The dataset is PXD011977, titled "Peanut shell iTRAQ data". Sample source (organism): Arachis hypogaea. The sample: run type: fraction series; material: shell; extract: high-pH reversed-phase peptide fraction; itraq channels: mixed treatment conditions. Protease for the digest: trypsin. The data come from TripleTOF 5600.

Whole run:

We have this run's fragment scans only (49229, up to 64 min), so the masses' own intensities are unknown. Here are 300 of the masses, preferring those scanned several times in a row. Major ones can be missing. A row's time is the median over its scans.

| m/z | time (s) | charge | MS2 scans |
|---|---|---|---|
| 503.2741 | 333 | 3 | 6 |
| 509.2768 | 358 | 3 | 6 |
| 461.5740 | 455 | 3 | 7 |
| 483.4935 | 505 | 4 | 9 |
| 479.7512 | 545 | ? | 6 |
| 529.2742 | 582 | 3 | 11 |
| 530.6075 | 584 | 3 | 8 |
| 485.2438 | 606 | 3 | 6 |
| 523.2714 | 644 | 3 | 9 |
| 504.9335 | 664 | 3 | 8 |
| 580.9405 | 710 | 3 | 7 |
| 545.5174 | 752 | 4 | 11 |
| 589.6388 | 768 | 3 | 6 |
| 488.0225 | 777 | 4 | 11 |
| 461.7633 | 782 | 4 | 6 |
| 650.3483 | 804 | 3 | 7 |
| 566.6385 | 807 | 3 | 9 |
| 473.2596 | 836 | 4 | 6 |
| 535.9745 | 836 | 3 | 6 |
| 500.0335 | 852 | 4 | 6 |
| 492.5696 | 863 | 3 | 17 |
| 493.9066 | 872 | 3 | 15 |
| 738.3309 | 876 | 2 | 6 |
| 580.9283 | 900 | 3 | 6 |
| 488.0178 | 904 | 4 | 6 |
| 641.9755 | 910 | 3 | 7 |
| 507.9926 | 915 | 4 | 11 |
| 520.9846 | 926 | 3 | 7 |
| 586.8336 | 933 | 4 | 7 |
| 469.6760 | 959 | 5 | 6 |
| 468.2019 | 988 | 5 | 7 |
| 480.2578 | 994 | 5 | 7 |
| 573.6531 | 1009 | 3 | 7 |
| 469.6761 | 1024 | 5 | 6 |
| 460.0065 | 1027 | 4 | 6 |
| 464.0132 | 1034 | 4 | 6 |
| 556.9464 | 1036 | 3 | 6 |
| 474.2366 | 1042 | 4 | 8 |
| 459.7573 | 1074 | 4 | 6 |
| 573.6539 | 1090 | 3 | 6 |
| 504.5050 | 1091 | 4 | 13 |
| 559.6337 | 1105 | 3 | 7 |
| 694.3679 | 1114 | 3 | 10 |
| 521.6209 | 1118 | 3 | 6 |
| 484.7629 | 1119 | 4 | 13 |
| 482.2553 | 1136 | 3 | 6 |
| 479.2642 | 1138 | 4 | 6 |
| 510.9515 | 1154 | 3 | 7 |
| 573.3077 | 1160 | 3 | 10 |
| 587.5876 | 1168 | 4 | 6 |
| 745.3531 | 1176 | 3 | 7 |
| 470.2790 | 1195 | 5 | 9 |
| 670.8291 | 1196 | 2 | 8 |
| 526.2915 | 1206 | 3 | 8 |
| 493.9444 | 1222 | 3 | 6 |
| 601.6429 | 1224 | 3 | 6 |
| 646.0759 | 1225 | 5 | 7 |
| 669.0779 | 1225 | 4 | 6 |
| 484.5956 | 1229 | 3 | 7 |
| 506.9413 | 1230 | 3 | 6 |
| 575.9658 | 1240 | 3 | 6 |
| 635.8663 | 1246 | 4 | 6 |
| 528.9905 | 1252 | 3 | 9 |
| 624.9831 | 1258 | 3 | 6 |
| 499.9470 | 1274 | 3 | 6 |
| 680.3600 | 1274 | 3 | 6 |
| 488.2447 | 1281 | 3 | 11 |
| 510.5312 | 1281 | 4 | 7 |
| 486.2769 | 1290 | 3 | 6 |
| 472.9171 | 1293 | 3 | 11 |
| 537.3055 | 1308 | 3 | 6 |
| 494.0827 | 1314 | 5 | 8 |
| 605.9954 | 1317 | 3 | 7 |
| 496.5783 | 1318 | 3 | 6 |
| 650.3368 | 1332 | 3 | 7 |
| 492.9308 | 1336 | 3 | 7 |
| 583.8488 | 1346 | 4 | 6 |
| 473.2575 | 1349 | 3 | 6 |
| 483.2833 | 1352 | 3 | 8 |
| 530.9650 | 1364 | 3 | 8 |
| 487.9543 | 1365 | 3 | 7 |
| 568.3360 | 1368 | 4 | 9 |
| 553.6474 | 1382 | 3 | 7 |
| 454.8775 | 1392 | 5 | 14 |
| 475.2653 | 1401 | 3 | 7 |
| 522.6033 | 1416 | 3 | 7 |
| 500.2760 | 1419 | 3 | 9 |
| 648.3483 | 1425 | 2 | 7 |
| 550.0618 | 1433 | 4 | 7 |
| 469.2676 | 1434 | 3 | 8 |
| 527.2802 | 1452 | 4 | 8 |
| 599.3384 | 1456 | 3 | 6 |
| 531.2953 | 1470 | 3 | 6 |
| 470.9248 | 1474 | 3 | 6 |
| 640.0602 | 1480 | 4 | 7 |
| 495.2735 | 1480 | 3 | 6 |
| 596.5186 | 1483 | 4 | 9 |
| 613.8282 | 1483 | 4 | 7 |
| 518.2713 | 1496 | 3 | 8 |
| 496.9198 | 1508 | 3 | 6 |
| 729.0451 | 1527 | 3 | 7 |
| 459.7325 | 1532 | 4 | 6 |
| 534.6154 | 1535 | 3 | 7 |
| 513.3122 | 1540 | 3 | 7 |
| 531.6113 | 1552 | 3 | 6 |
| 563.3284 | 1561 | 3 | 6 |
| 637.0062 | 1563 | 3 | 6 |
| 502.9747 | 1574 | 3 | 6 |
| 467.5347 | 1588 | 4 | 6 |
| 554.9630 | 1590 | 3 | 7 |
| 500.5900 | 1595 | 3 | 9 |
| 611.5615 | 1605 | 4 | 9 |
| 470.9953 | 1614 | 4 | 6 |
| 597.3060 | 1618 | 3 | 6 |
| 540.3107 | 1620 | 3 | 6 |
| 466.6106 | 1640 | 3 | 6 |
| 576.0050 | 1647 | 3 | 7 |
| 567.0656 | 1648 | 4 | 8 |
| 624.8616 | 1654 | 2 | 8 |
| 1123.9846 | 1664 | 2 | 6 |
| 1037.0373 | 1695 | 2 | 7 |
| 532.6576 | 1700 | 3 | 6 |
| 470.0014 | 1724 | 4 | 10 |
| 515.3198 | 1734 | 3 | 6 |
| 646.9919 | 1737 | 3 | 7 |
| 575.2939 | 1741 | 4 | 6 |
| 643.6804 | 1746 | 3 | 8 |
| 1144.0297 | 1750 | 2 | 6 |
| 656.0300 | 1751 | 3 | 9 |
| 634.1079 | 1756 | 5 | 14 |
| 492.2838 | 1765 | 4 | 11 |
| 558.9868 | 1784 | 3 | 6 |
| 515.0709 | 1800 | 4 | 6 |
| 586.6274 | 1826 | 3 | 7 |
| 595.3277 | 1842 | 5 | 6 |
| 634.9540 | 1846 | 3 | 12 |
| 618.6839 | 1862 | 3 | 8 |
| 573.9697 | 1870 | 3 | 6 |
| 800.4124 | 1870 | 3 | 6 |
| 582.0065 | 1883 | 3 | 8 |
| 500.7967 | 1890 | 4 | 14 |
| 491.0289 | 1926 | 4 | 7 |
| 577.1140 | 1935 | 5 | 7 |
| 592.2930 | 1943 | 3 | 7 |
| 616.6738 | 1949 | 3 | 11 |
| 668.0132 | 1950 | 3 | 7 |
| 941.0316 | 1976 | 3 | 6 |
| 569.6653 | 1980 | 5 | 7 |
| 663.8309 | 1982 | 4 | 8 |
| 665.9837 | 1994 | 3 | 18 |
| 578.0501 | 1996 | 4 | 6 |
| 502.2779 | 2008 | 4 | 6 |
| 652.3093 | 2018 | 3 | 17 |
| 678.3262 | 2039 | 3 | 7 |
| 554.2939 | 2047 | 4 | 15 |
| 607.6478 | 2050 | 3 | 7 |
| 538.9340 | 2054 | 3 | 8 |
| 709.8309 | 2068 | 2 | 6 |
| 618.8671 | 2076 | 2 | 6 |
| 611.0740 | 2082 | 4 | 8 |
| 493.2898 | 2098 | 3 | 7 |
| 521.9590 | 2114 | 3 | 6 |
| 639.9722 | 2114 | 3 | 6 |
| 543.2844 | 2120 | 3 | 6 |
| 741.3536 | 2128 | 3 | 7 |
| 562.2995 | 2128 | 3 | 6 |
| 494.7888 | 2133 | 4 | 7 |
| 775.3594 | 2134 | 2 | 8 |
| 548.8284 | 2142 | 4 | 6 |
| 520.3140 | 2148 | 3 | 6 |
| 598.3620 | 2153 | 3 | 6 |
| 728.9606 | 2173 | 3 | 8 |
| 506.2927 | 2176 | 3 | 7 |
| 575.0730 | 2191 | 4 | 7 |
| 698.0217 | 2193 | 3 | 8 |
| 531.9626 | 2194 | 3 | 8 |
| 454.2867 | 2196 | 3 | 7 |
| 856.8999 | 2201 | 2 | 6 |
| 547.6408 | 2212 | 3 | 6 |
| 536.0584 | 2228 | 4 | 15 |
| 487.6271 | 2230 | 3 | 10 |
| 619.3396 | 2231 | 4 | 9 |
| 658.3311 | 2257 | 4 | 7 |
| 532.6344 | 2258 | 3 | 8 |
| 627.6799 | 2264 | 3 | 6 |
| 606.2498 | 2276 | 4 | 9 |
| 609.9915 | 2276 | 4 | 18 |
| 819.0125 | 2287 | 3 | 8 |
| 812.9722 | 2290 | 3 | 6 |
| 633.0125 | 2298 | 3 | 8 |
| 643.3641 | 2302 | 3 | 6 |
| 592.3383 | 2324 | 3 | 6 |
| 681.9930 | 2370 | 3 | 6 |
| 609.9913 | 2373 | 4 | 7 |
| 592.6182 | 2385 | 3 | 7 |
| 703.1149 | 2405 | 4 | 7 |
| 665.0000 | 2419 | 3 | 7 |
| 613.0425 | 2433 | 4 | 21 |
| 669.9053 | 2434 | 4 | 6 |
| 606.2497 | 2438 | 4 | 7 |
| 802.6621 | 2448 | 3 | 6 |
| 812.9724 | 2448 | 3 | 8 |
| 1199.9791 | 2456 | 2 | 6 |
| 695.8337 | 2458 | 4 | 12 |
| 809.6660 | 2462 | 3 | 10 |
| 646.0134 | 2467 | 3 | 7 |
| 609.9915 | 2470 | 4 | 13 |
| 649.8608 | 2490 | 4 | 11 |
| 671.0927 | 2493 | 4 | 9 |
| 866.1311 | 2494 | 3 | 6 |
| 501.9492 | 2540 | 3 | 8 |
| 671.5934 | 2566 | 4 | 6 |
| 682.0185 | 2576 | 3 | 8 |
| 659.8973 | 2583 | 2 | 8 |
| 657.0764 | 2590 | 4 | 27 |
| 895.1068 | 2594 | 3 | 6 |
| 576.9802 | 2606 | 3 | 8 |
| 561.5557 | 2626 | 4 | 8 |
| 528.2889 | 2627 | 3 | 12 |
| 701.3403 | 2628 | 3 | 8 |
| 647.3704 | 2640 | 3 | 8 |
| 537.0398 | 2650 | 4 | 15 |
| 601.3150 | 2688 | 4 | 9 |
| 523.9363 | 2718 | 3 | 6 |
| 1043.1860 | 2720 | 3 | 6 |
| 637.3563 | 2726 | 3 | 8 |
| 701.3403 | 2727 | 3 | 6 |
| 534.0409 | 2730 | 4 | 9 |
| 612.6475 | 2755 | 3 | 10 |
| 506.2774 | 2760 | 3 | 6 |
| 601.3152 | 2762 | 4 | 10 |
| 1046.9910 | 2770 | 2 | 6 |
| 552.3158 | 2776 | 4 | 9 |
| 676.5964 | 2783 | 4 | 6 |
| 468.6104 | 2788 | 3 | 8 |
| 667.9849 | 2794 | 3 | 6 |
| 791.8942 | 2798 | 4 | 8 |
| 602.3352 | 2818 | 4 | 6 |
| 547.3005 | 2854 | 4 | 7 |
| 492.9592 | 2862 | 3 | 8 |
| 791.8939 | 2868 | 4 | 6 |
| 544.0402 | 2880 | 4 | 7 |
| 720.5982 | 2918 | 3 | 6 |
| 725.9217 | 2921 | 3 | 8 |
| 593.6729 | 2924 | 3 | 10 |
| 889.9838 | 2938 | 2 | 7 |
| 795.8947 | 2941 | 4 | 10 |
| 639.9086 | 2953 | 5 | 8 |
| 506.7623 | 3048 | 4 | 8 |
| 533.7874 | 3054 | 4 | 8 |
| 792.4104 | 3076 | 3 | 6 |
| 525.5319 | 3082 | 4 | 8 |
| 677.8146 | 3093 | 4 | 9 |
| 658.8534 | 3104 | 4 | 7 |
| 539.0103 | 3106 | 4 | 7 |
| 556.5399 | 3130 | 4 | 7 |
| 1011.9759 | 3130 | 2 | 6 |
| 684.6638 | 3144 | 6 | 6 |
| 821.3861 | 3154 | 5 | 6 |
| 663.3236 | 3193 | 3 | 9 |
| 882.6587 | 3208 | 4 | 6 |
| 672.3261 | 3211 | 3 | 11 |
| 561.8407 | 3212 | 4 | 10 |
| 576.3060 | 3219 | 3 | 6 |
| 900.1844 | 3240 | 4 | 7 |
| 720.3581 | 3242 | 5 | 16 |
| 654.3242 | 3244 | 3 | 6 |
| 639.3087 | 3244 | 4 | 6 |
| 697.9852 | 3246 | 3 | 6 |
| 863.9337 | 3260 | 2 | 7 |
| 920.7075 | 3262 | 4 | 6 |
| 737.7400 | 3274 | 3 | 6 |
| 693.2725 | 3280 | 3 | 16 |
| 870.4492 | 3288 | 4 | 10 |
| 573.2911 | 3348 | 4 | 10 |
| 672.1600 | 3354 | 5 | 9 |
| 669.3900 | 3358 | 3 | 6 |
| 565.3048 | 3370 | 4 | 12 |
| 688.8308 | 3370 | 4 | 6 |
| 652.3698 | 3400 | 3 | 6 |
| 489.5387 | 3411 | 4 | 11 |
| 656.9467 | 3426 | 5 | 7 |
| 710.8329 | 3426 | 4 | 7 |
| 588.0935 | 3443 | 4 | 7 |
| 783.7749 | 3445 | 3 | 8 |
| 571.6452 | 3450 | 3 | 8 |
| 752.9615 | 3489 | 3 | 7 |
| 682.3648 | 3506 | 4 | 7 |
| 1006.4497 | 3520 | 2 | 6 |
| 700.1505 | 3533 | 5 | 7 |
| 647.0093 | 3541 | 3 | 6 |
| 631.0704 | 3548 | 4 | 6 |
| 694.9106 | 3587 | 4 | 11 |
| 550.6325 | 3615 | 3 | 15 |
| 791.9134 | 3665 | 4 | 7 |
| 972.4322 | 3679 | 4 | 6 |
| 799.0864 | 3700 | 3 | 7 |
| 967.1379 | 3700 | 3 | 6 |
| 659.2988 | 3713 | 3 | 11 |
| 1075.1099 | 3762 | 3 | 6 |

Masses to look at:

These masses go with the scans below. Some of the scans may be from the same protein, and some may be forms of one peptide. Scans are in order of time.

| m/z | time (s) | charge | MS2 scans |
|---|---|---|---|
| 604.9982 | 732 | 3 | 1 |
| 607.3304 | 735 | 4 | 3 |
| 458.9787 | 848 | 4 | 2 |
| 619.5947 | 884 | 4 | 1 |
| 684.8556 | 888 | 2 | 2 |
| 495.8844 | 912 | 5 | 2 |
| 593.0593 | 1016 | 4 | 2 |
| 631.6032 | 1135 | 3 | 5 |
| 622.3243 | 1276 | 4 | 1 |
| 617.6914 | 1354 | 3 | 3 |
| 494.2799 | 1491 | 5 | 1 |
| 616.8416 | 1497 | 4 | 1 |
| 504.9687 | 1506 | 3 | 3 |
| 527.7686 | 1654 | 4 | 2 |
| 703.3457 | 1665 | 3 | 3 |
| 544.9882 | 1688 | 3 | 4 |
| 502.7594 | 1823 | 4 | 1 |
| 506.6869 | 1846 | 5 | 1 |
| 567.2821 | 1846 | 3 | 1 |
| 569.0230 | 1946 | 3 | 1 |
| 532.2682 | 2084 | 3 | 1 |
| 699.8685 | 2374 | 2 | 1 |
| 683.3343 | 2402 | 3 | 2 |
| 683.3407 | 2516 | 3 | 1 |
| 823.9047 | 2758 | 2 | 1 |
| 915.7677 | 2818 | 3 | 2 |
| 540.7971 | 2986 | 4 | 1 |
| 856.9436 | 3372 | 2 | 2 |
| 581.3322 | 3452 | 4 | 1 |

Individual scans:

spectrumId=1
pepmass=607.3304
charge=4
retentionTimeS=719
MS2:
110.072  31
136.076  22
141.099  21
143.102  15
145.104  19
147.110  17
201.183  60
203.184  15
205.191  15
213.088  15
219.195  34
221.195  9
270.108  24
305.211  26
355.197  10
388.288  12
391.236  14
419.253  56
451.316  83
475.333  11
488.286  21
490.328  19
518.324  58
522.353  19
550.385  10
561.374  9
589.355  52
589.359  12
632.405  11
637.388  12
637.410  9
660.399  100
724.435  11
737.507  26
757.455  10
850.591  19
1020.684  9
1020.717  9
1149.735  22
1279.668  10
Matched peaks:
660.399: b4
451.316: y1
518.324: b2
419.253: b1
305.211: cleaved tag
270.108: int(PN[Deamidated]G)
488.286: int(PPPPV)
490.328: a2
213.088: int(PN[Deamidated])
391.236: int(PPPV)
589.359: b3
632.405: a4
724.435: y4
1279.668: y10
757.455: b5
550.385: y2
637.410: y3
561.374: a3
Candidates, best first:
#1 [iTRAQ8plex]-NVAAPPPPVPN[Deamidated]GSAQSSVK[iTRAQ8plex] - probable
#2 [iTRAQ8plex]-NVAAPPPPVPNGSAQ[Deamidated]SSVK[iTRAQ8plex] - outside chance
The site of the modification is ambiguous.

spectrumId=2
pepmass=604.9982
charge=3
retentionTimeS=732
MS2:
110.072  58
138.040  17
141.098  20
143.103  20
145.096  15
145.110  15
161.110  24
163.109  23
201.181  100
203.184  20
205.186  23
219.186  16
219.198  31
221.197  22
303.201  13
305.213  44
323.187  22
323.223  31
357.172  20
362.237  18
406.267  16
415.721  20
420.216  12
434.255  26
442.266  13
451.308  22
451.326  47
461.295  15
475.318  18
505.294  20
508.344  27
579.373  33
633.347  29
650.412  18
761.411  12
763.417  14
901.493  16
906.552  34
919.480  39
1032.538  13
Matched peaks:
451.326: y1
305.213: cleaved tag
919.480: b6
579.373: y3
633.347: b3
508.344: y2
434.255: b1
505.294: b2
650.412: y4
901.493: b6-H2O
406.267: a1
1032.538: b7
761.411: b4
Candidates, best first:
#1 [iTRAQ8plex]-EAQQSALMAAGK[iTRAQ8plex] - secure

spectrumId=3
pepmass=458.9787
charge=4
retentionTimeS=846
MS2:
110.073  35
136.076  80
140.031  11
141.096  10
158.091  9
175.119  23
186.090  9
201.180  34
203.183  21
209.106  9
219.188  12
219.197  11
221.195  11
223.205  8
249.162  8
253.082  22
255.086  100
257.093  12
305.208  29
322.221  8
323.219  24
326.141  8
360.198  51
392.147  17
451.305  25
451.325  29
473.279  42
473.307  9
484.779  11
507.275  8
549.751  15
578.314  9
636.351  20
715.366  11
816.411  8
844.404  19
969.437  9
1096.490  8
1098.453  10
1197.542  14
Matched peaks:
136.076: Imm-Y
305.208: cleaved tag
175.119: y1
578.314: b3
158.091: y1-NH3
507.275: b2
Candidates, best first:
#1 [iTRAQ8plex]-DSAEVTYVSTDSVR - uncertain

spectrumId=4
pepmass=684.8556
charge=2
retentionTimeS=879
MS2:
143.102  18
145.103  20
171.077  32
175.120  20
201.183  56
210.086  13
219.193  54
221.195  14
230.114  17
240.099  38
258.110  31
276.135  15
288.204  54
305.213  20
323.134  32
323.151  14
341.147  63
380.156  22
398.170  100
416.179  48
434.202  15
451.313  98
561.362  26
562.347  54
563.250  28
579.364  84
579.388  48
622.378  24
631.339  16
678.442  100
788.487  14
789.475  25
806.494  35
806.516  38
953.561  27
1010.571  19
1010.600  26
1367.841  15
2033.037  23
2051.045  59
Matched peaks:
678.442: y3
398.170: b5-H2O
451.313: y1
341.147: b4-H2O
562.347: y2-NH3
416.179: b5
579.388: y2
240.099: b3-H2O
806.494: y4
171.077: b2
258.110: b3
563.250: b6
953.561: y5
561.362: y2-H2O
1010.600: y6
789.475: y4-NH3
305.213: cleaved tag
230.114: a3
434.202: int(TGFQ)
276.135: int(FQ)
788.487: y4-H2O
Candidates, best first:
#1 [Acetyl]-AGSTGFQVQK[iTRAQ8plex] - secure

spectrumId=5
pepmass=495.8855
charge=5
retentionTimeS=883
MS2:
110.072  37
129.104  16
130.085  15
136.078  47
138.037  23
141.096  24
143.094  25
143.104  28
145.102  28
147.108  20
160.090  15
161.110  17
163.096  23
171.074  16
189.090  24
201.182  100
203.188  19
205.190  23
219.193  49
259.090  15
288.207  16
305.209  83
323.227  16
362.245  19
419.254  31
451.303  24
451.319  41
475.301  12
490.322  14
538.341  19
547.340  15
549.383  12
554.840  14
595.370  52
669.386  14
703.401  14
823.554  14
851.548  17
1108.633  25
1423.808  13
Matched peaks:
305.209: cleaved tag
595.370: y3
451.319: y1
419.254: b1
1108.633: b4
538.341: y2
851.548: b2
490.322: b3++
554.840: b4++
703.401: b7-H2O++
823.554: a2
1423.808: b7
Candidates, best first:
#1 [iTRAQ8plex]-NK[iTRAQ8plex]QELDSLSTGVGSK[iTRAQ8plex] - secure

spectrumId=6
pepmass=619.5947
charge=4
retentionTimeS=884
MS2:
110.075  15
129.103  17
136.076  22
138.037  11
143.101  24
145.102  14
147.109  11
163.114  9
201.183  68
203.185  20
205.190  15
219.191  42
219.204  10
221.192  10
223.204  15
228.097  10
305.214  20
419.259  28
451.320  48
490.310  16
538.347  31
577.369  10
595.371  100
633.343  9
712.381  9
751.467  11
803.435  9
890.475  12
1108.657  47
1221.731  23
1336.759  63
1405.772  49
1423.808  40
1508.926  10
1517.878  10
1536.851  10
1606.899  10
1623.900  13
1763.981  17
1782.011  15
Same neutral mass as scan 5, in a different charge state and at about the same time. The peaks in common include scan 5's b1, b3++, b4, b7, y1, y2 and y3.
Matched peaks:
595.371: y3
1336.759: b6
1405.772: b7-H2O
451.320: y1
1108.657: b4
1423.808: b7
538.347: y2
419.259: b1
1221.731: b5
305.214: cleaved tag
1763.981: b11-H2O
490.310: b3++
1782.011: b11
1623.900: b9
751.467: y5
1536.851: b8
577.369: y3-H2O
1606.899: b9-NH3
803.435: b9-H2O++
712.381: b7++
Candidates, best first:
#1 [iTRAQ8plex]-NK[iTRAQ8plex]QELDSLSTGVGSK[iTRAQ8plex] - secure

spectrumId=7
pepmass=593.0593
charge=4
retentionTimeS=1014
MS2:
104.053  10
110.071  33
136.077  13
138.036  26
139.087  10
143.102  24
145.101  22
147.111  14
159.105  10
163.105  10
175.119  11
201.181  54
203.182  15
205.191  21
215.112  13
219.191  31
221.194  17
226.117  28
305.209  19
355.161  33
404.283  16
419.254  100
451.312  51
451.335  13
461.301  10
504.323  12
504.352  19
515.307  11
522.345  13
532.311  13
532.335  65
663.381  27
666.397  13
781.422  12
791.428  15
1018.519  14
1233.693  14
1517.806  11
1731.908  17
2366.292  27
Matched peaks:
419.254: b1
532.335: b2
451.312: y1
355.161: int(PQE)
663.381: b3
305.209: cleaved tag
791.428: b4
1018.519: b7-H2O
666.397: y3
781.422: y4
515.307: b2-NH3
104.053: Imm-M
Candidates, best first:
#1 [iTRAQ8plex]-NLMQGSTVPQEVDTNK[iTRAQ8plex] - probable

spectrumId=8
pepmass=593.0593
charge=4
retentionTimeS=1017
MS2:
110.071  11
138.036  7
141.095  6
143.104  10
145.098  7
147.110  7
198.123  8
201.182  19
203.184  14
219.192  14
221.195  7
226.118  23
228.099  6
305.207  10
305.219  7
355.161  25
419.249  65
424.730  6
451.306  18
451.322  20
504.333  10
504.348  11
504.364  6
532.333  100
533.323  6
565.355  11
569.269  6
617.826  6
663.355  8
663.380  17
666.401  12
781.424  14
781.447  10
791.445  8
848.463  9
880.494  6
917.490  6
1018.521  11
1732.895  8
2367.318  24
The same precursor as scan 7 and at about the same time. The peaks in common include scan 7's b1, b2, b3, b4, y1 and y3.
Matched peaks:
532.333: b2
419.249: b1
355.161: int(PQE)
226.118: int(PQ)
451.322: y1
663.380: b3
781.424: y12-NH3++
666.401: y3
504.348: a2
565.355: y2
1018.521: b7-H2O
781.447: y4
305.207: cleaved tag
848.463: b5
198.123: int(PQ-CO)
791.445: b4
617.826: y8++
880.494: y5
917.490: b6-H2O
Candidates, best first:
#1 [iTRAQ8plex]-NLMQGSTVPQEVDTNK[iTRAQ8plex] - secure

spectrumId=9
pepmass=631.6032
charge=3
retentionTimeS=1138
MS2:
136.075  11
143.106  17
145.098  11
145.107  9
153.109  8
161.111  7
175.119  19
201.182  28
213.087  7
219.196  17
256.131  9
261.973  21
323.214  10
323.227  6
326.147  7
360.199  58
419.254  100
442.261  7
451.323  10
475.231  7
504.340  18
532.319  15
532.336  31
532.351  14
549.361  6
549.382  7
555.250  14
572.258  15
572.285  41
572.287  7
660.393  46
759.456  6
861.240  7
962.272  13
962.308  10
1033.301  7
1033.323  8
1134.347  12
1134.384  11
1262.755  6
Matched peaks: none made
Candidates, best first: no peptide assigned

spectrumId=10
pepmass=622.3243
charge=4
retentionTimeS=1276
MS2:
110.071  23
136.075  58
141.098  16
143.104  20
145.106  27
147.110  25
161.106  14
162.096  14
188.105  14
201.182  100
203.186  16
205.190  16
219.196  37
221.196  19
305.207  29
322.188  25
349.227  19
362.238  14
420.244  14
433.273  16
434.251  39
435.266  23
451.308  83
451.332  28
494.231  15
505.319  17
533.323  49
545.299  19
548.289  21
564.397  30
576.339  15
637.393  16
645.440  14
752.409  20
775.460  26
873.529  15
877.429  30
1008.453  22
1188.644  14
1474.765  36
Matched peaks:
451.308: y1
434.251: b1
1474.765: b11
305.207: cleaved tag
752.409: y4
637.393: y3
Candidates, best first:
#1 [iTRAQ8plex]-ETDVRPGLSSQIFDADK[iTRAQ8plex] - probable

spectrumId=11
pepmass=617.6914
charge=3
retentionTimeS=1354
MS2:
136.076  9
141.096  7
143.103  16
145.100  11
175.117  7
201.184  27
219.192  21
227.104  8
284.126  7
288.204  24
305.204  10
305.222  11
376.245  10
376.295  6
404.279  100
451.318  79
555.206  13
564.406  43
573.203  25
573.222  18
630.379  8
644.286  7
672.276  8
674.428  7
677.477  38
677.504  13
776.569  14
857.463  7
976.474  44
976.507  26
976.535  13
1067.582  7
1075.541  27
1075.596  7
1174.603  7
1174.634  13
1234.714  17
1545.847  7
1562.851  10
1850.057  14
Matched peaks:
404.279: b1
451.318: y1
976.474: b7
564.406: y2
677.477: y3
1075.541: b8
573.222: int(PEGSSD)
776.569: y4
1174.634: b9
630.379: b3
227.104: int(PE)
284.126: int(PEG)
376.295: a1
Candidates, best first:
#1 [iTRAQ8plex]-VPEGSSDVVLLK[iTRAQ8plex] - secure

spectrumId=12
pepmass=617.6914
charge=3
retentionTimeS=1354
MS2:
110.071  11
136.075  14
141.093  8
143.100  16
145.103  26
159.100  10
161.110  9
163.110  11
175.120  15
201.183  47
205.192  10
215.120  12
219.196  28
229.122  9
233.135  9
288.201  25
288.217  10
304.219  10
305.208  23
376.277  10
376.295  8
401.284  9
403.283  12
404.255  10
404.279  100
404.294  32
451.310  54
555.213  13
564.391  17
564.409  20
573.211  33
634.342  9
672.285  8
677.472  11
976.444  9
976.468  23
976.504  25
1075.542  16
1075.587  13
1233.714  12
The same precursor as scan 11 and at about the same time. Shared peaks include that scan's b1, b8, y1, y2 and y3.
Matched peaks:
404.279: b1
451.310: y1
573.211: int(PEGSSD)
976.504: b7
305.208: cleaved tag
564.409: y2
1075.542: b8
677.472: y3
376.277: a1
Candidates, best first:
#1 [iTRAQ8plex]-VPEGSSDVVLLK[iTRAQ8plex] - secure

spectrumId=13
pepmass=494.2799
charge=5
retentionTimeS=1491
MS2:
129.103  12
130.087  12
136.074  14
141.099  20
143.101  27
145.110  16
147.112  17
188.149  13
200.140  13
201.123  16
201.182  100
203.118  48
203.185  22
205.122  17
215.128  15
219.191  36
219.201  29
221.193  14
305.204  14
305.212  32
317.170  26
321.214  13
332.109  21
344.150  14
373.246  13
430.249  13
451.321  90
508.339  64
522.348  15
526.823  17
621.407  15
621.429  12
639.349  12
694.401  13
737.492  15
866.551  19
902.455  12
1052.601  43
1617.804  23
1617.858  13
Matched peaks:
451.321: y1
508.339: y2
1052.601: b4
305.212: cleaved tag
1617.804: b9
332.109: int(TDD)
866.551: b2
526.823: b4++
737.492: b1
344.150: int(DDI)
694.401: b7++
621.429: y3
Candidates, best first:
#1 [iTRAQ8plex]-K[iTRAQ8plex]EADFSTDDIILGK[iTRAQ8plex] with an M+3 precursor - secure

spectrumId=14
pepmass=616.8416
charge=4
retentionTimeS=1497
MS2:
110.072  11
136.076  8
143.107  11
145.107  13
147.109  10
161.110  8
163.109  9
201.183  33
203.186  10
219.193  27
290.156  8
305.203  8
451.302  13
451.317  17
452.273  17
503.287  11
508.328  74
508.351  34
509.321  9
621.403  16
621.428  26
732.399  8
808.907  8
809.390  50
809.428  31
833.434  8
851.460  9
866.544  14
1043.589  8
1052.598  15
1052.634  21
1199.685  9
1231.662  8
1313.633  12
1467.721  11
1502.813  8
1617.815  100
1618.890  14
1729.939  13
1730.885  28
Matched peaks:
1617.815: b9
508.351: y2
809.428: b9++
1730.885: b10
621.428: y3
1052.634: b4
451.317: y1
866.544: b2
1199.685: b5
1502.813: b8
Candidates, best first:
#1 [iTRAQ8plex]-K[iTRAQ8plex]EADFSTDDIILGK[iTRAQ8plex] - secure

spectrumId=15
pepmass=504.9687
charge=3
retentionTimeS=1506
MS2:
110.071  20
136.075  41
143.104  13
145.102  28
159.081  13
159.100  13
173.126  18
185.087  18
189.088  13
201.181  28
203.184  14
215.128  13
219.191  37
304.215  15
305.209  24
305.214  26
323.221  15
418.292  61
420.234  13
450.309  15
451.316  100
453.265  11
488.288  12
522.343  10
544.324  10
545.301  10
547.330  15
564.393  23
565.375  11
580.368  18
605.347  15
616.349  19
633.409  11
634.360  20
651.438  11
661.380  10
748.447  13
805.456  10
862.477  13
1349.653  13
Matched peaks:
451.316: y1
418.292: b1
305.209: cleaved tag
564.393: y2
634.360: b3
616.349: b3-H2O
547.330: b2
748.447: y4-H2O
862.477: b5
651.438: y3
633.409: y3-H2O
Candidates, best first:
#1 [iTRAQ8plex]-IESIDSLK[iTRAQ8plex] - secure

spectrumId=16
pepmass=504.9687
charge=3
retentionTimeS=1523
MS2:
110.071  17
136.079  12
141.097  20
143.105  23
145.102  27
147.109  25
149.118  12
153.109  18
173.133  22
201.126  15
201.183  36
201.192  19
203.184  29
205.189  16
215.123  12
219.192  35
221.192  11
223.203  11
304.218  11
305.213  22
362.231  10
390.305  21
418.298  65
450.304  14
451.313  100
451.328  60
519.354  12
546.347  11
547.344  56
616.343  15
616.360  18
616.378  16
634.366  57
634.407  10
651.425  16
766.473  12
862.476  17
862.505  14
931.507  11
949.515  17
Same precursor as scan 15 and at about the same time. Recurring here: that scan's b1, b3, b5, y1 and y3.
Matched peaks:
451.313: y1
418.298: b1
634.366: b3
547.344: b2
305.213: cleaved tag
390.305: a1
616.360: b3-H2O
949.515: b6
862.476: b5
651.425: y3
201.126: int(SI)
862.505: y5-NH3
519.354: a2
766.473: y4
931.507: b6-H2O
634.407: y3-NH3
Candidates, best first:
#1 [iTRAQ8plex]-IESIDSLK[iTRAQ8plex] - secure

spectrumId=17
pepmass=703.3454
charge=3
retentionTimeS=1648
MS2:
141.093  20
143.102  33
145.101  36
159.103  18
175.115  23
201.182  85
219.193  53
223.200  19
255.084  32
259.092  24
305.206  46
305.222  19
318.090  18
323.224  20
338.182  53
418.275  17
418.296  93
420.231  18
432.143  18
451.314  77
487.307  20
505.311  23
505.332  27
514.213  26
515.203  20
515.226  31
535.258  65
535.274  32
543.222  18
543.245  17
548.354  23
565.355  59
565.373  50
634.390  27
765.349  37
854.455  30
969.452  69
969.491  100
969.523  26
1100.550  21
Matched peaks:
969.491: b6
418.296: b1
451.314: y1
535.258: y11+++
565.355: y2
854.455: b5
505.332: b2
634.390: b3-H2O
548.354: y2-NH3
1100.550: b7
487.307: b2-H2O
318.090: int(SDD)
Candidates, best first:
#1 [iTRAQ8plex]-LSFSDDMESNLNK[iTRAQ8plex] - secure

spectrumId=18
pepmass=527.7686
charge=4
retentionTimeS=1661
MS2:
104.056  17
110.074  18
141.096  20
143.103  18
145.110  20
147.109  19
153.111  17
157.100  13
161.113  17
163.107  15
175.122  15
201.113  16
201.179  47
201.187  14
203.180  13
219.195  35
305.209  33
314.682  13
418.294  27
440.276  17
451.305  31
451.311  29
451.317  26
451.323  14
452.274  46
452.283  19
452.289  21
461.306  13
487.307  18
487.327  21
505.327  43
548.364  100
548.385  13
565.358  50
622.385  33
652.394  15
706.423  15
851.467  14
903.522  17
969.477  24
The same neutral mass as scan 17, at another charge and at about the same time. Shared peaks include scan 17's b1, b2, b6, y1 and y2.
Matched peaks:
565.358: y2
505.327: b2
305.209: cleaved tag
418.294: b1
451.317: y1
969.477: b6
652.394: b3
Candidates, best first:
#1 [iTRAQ8plex]-LSFSDDMESNLNK[iTRAQ8plex] - secure

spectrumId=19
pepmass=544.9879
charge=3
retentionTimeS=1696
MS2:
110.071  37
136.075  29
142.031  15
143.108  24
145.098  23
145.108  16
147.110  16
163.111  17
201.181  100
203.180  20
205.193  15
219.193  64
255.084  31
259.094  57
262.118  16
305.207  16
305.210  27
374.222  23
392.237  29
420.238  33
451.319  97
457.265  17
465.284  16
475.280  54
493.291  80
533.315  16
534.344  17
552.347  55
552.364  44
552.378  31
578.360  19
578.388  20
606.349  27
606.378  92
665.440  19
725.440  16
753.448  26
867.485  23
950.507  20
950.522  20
Matched peaks:
451.319: y1
606.378: b3
493.291: b2
475.280: b2-H2O
552.364: y2
392.237: b1
305.210: cleaved tag
753.448: b4
867.485: b5
578.388: a3
950.522: b6-H2O
665.440: y3
534.344: y2-H2O
465.284: a2
725.440: a4
262.118: int(FN)
Candidates, best first:
#1 [iTRAQ8plex]-STLFNTLTK[iTRAQ8plex] - secure

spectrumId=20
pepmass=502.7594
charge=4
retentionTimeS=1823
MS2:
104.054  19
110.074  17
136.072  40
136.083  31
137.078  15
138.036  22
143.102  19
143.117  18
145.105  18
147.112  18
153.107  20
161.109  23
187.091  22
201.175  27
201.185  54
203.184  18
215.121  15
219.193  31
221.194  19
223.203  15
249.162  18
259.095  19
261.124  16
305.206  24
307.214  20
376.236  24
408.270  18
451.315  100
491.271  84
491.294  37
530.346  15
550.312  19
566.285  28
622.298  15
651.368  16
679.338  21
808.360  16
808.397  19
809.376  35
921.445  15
Matched peaks:
451.315: y1
491.271: b2
136.072: Imm-Y
376.236: b1
305.206: cleaved tag
679.338: b4
104.054: Imm-M
808.397: b5
622.298: b3
921.445: b6
Candidates, best first:
#1 [iTRAQ8plex]-ADMGELYDMNLK[iTRAQ8plex] - secure

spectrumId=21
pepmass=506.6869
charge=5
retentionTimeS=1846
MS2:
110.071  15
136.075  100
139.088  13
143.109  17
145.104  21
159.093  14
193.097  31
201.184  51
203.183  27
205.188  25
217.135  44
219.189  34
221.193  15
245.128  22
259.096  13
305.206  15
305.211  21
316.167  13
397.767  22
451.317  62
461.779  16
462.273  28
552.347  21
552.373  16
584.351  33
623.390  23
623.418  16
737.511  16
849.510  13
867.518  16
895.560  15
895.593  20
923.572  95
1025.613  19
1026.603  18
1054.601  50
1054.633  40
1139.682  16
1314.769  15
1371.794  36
Matched peaks:
136.075: Imm-Y
923.572: b3
451.317: y1
217.135: int(MI-CO)
1054.633: b4
1371.794: b7
584.351: b5++
623.390: y3
245.128: int(MI)
397.767: b2++
305.211: cleaved tag
895.593: a3
552.373: y2
867.518: y5
737.511: b1
1314.769: b6
316.167: int(PFA)
849.510: y5-H2O
Candidates, best first:
#1 [iTRAQ8plex]-K[iTRAQ8plex]GEMIFGYQPFATK[iTRAQ8plex] - probable

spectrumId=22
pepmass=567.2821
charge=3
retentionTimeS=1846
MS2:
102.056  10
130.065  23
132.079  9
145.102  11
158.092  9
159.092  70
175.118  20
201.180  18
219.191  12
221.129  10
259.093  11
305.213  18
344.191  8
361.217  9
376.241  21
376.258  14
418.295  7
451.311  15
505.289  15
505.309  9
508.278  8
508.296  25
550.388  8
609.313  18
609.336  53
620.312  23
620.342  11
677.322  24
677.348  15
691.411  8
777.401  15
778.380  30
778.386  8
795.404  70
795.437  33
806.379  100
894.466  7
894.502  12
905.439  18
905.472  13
Matched peaks:
806.379: b5
159.092: Imm-W
795.404: y6
609.336: y5
508.296: y4
620.312: b3
175.118: y1
305.213: cleaved tag
905.439: b6
677.348: b4
505.289: b2
777.401: y6-H2O
376.258: b1
102.056: Imm-E
158.092: y1-NH3
361.217: y3
344.191: y3-NH3
778.386: y6-NH3
894.466: y7
Candidates, best first:
#1 [iTRAQ8plex]-AEDGEVWTFSVR - secure

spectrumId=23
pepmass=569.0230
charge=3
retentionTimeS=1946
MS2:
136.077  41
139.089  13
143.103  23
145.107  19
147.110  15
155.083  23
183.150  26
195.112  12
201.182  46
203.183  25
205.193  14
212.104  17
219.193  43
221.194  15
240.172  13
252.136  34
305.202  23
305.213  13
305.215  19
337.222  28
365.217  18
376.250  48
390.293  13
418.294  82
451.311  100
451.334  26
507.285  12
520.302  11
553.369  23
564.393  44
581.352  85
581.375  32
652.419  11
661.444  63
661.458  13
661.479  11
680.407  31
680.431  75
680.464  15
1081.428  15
Matched peaks:
451.311: y1
581.352: b2
418.294: b1
680.431: b3
564.393: y2
136.077: Imm-Y
252.136: int(PPG)
155.083: int(PG)
553.369: a2
365.217: int(PPGI)
305.213: cleaved tag
661.458: y3
390.293: a1
195.112: int(PP)
652.419: a3
Candidates, best first:
#1 [iTRAQ8plex]-IYVPPGIPLK[iTRAQ8plex] - secure

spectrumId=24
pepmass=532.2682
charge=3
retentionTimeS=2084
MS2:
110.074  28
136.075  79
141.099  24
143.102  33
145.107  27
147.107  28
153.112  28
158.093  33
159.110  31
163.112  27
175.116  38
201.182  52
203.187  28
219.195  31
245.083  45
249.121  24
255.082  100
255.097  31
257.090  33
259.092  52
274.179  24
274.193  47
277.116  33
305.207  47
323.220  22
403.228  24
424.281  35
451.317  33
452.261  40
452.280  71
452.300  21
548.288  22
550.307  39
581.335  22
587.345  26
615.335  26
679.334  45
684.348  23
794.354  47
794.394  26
Matched peaks:
136.075: Imm-Y
452.280: b1
794.354: y6
305.207: cleaved tag
274.193: y2
679.334: y5
550.307: y4
175.116: y1
424.281: a1
158.093: y1-NH3
615.335: b2
587.345: a2
403.228: y3
684.348: b3-H2O
Candidates, best first:
#1 [iTRAQ8plex]-FYSVDEFEVR - secure

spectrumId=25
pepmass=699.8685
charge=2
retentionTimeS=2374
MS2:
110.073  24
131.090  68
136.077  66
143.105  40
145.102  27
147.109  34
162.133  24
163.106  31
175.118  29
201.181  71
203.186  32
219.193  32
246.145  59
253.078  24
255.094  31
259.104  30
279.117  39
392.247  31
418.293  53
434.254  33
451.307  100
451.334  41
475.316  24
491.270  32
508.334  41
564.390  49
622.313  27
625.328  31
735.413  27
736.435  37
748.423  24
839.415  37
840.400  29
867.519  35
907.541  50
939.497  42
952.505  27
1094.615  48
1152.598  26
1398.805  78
Matched peaks: none made
Candidates, best first: unknown

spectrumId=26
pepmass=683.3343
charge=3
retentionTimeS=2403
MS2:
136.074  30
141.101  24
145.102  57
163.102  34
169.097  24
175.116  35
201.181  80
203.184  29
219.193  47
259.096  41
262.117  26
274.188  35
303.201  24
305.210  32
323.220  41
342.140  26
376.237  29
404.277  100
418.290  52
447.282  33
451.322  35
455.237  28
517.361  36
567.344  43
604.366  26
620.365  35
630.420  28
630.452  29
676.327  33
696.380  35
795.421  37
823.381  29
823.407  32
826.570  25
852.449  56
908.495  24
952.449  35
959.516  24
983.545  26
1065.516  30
Matched peaks:
404.277: b1
852.449: b5-H2O
567.344: b2
274.188: y2
175.116: y1
952.449: y8
696.380: b3
676.327: y6
305.210: cleaved tag
823.407: y7
136.074: Imm-Y
1065.516: y9
983.545: b6
Candidates, best first:
#1 [iTRAQ8plex]-VYESSLLEFSADEVR - secure

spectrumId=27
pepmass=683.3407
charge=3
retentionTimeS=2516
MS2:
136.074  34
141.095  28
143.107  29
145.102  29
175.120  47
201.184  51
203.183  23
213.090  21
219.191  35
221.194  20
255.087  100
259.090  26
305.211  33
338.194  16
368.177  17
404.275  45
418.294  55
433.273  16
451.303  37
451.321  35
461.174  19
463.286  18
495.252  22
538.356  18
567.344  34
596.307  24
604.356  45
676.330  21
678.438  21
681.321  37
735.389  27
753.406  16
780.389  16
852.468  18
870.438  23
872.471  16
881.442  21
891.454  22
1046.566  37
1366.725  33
Same precursor as scan 26, but 2 min later. Shared peaks include that scan's b1, b2, y1 and y6.
Matched peaks:
175.120: y1
404.275: b1
136.074: Imm-Y
567.344: b2
305.211: cleaved tag
870.438: b5
676.330: y6
852.468: b5-H2O
Candidates, best first:
#1 [iTRAQ8plex]-VYESSLLEFSADEVR - probable

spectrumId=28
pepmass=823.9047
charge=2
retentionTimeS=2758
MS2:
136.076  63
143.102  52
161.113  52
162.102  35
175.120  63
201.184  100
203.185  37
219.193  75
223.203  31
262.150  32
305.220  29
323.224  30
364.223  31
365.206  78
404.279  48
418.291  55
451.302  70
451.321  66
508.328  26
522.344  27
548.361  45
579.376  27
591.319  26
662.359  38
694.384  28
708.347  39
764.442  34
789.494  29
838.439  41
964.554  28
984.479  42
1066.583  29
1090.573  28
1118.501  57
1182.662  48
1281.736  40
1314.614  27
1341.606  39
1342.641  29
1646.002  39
Matched peaks: none made
Candidates, best first: unidentified

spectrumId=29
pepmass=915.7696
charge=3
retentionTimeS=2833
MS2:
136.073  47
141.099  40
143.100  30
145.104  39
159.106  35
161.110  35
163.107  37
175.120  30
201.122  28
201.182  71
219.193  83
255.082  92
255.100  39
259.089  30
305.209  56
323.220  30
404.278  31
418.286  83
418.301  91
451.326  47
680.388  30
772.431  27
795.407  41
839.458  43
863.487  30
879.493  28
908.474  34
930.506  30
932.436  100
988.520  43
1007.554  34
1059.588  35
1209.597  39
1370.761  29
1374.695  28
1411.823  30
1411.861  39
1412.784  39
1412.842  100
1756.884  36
Matched peaks: none made
Candidates, best first: unknown

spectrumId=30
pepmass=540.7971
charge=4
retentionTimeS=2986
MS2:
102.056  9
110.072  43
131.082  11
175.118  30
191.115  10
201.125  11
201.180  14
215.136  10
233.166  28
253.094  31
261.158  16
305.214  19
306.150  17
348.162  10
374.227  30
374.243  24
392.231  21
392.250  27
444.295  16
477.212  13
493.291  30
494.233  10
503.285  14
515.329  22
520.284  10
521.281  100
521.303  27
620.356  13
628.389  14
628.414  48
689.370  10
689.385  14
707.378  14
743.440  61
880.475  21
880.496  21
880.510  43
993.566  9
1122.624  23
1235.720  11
Matched peaks:
521.281: b2
743.440: y7
628.414: y6
110.072: Imm-H
253.094: int(HD)
175.118: y1
493.291: a2
233.166: int(FL-CO)
392.250: b1
1122.624: y10
515.329: y5
880.496: y8
305.214: cleaved tag
261.158: int(FL)
444.295: y4
503.285: b2-H2O
707.378: b4
620.356: b3
1235.720: y11
689.370: b4-H2O
102.056: Imm-E
993.566: y9
Candidates, best first:
#1 [iTRAQ8plex]-SEVSAFLEIHDIAGLVR - secure

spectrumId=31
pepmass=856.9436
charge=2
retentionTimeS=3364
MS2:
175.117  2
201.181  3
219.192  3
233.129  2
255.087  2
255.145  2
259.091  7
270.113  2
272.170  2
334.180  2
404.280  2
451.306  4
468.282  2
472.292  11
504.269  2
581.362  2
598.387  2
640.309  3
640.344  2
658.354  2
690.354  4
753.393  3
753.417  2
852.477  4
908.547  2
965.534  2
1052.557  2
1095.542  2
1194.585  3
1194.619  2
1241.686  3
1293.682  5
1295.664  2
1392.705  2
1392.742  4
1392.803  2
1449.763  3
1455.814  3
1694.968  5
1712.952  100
Matched peaks: none made
Candidates, best first: unknown

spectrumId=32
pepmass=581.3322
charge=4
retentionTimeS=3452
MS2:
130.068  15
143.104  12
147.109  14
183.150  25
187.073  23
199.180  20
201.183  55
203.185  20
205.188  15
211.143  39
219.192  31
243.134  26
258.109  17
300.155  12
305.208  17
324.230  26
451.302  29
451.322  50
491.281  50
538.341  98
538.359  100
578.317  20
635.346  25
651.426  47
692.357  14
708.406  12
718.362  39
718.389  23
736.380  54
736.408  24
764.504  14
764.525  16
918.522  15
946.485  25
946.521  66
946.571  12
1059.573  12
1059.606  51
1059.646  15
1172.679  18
Matched peaks:
538.359: y2
946.521: b6
736.380: b4
1059.606: b7
491.281: b1
451.322: y1
651.426: y3
211.143: int(PL)
243.134: int(LE)
324.230: int(PLL)
635.346: b3
183.150: int(PL-CO)
718.389: b4-H2O
187.073: int(GE)
578.317: b2
1172.679: b8
258.109: int(EAG)
305.208: cleaved tag
764.525: y4
918.522: a6
300.155: int(GEL)
Candidates, best first:
#1 [iTRAQ8plex]-WSGTPLLLEAGELLSK[iTRAQ8plex] - secure

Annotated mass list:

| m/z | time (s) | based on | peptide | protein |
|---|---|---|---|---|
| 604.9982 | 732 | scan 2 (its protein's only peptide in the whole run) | [iTRAQ8plex]-EAQQSALMAAGK[iTRAQ8plex] | Glycerol-3-phosphate dehydrogenase (A0A445BCQ0) (rests on one peptide) |
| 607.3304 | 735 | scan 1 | [iTRAQ8plex]-NVAAPPPPVPN[Deamidated]GSAQSSVK[iTRAQ8plex] (site uncertain) | C3H1-type domain-containing protein (A0A445CL62) |
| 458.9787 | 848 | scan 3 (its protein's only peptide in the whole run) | [iTRAQ8plex]-DSAEVTYVSTDSVR (uncertain) | Erythronate-4-phosphate dehydrogenase family protein (A0A445EID5), if the peptide is right (rests on one peptide) |
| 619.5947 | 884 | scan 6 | [iTRAQ8plex]-NK[iTRAQ8plex]QELDSLSTGVGSK[iTRAQ8plex] | C3H1-type domain-containing protein (A0A445CL62) |
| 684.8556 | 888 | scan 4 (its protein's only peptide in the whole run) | [Acetyl]-AGSTGFQVQK[iTRAQ8plex] | Peptide-methionine (R)-S-oxide reductase (A0A444ZCB8) (rests on one peptide) |
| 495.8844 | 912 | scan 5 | [iTRAQ8plex]-NK[iTRAQ8plex]QELDSLSTGVGSK[iTRAQ8plex] | C3H1-type domain-containing protein (A0A445CL62) |
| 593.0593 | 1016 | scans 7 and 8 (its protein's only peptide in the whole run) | [iTRAQ8plex]-NLMQGSTVPQEVDTNK[iTRAQ8plex] | Transmembrane 9 superfamily member (A0A444XD67) (rests on one peptide) |
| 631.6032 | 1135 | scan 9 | not assigned | - |
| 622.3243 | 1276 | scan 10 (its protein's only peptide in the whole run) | [iTRAQ8plex]-ETDVRPGLSSQIFDADK[iTRAQ8plex] | Uncharacterized protein (A0A445BSP5) (rests on one peptide) |
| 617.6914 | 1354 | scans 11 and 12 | [iTRAQ8plex]-VPEGSSDVVLLK[iTRAQ8plex] | Enoyl reductase (ER) domain-containing protein (A0A445EIY9) |
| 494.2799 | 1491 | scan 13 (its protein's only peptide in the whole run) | [iTRAQ8plex]-K[iTRAQ8plex]EADFSTDDIILGK[iTRAQ8plex] with an M+3 precursor | NAD-dependent epimerase/dehydratase domain-containing protein (A0A445EHL4) (rests on one peptide) |
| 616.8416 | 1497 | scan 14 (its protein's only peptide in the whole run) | [iTRAQ8plex]-K[iTRAQ8plex]EADFSTDDIILGK[iTRAQ8plex] | NAD-dependent epimerase/dehydratase domain-containing protein (A0A445EHL4) (rests on one peptide) |
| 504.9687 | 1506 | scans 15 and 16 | [iTRAQ8plex]-IESIDSLK[iTRAQ8plex] | Pyruvate kinase (A0A445E6P7) |
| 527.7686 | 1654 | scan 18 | [iTRAQ8plex]-LSFSDDMESNLNK[iTRAQ8plex] | Pyruvate kinase (A0A445E6P7) |
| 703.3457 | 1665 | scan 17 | [iTRAQ8plex]-LSFSDDMESNLNK[iTRAQ8plex] | Pyruvate kinase (A0A445E6P7) |
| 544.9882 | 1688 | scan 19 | [iTRAQ8plex]-STLFNTLTK[iTRAQ8plex] | Obg-like ATPase 1 (A0A444ZDX5) |
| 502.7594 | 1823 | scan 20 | [iTRAQ8plex]-ADMGELYDMNLK[iTRAQ8plex] | UDP-glucose:glycoprotein glucosyltransferase (A0A445BA60) |
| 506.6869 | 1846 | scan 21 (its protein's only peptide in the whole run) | [iTRAQ8plex]-K[iTRAQ8plex]GEMIFGYQPFATK[iTRAQ8plex] | Allene oxide synthase (A0A445E3T0) (rests on one peptide) |
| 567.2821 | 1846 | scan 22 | [iTRAQ8plex]-AEDGEVWTFSVR | a variant or close relative of Pyruvate kinase (A0A445E6P7) |
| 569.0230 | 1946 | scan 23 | [iTRAQ8plex]-IYVPPGIPLK[iTRAQ8plex] | pyruvate decarboxylase (A0A445BBS5) |
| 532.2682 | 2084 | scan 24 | [iTRAQ8plex]-FYSVDEFEVR | Cleavage and polyadenylation specificity factor 160 kDa subunit (A0A444YY22) |
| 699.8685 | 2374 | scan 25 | not assigned | - |
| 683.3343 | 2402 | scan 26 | [iTRAQ8plex]-VYESSLLEFSADEVR | UDP-glucose:glycoprotein glucosyltransferase (A0A445BA60) |
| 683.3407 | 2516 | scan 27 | [iTRAQ8plex]-VYESSLLEFSADEVR | UDP-glucose:glycoprotein glucosyltransferase (A0A445BA60) |
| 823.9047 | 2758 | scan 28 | not assigned | - |
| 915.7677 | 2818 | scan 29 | not assigned | - |
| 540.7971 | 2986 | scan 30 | [iTRAQ8plex]-SEVSAFLEIHDIAGLVR | Obg-like ATPase 1 (A0A444ZDX5) |
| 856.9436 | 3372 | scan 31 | not assigned | - |
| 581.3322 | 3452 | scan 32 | [iTRAQ8plex]-WSGTPLLLEAGELLSK[iTRAQ8plex] | UDP-glucose:glycoprotein glucosyltransferase (A0A445BA60) |

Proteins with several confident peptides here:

- Scans 1, 5 and 6: 2 peptides of C3H1-type domain-containing protein (Ahy_A06g026645, A0A445CL62). These scans cover residues 22-36 and 84-102 of its 295 residues.
- Scans 15, 16, 17, 18 and 22: 3 peptides of Pyruvate kinase (Ahy_A02g005459, A0A445E6P7) or of its close relatives.
- Scans 19 and 30: 2 peptides of Obg-like ATPase 1 (Ahy_B04g069871, A0A444ZDX5). These scans cover residues 38-46 and 84-100 of its 394 residues.
- Scans 20, 26, 27 and 32: 3 peptides of UDP-glucose:glycoprotein glucosyltransferase (Ahy_A10g050686, A0A445BA60). These scans cover residues 45-60, 911-925 and 1443-1454 of its 1638 residues.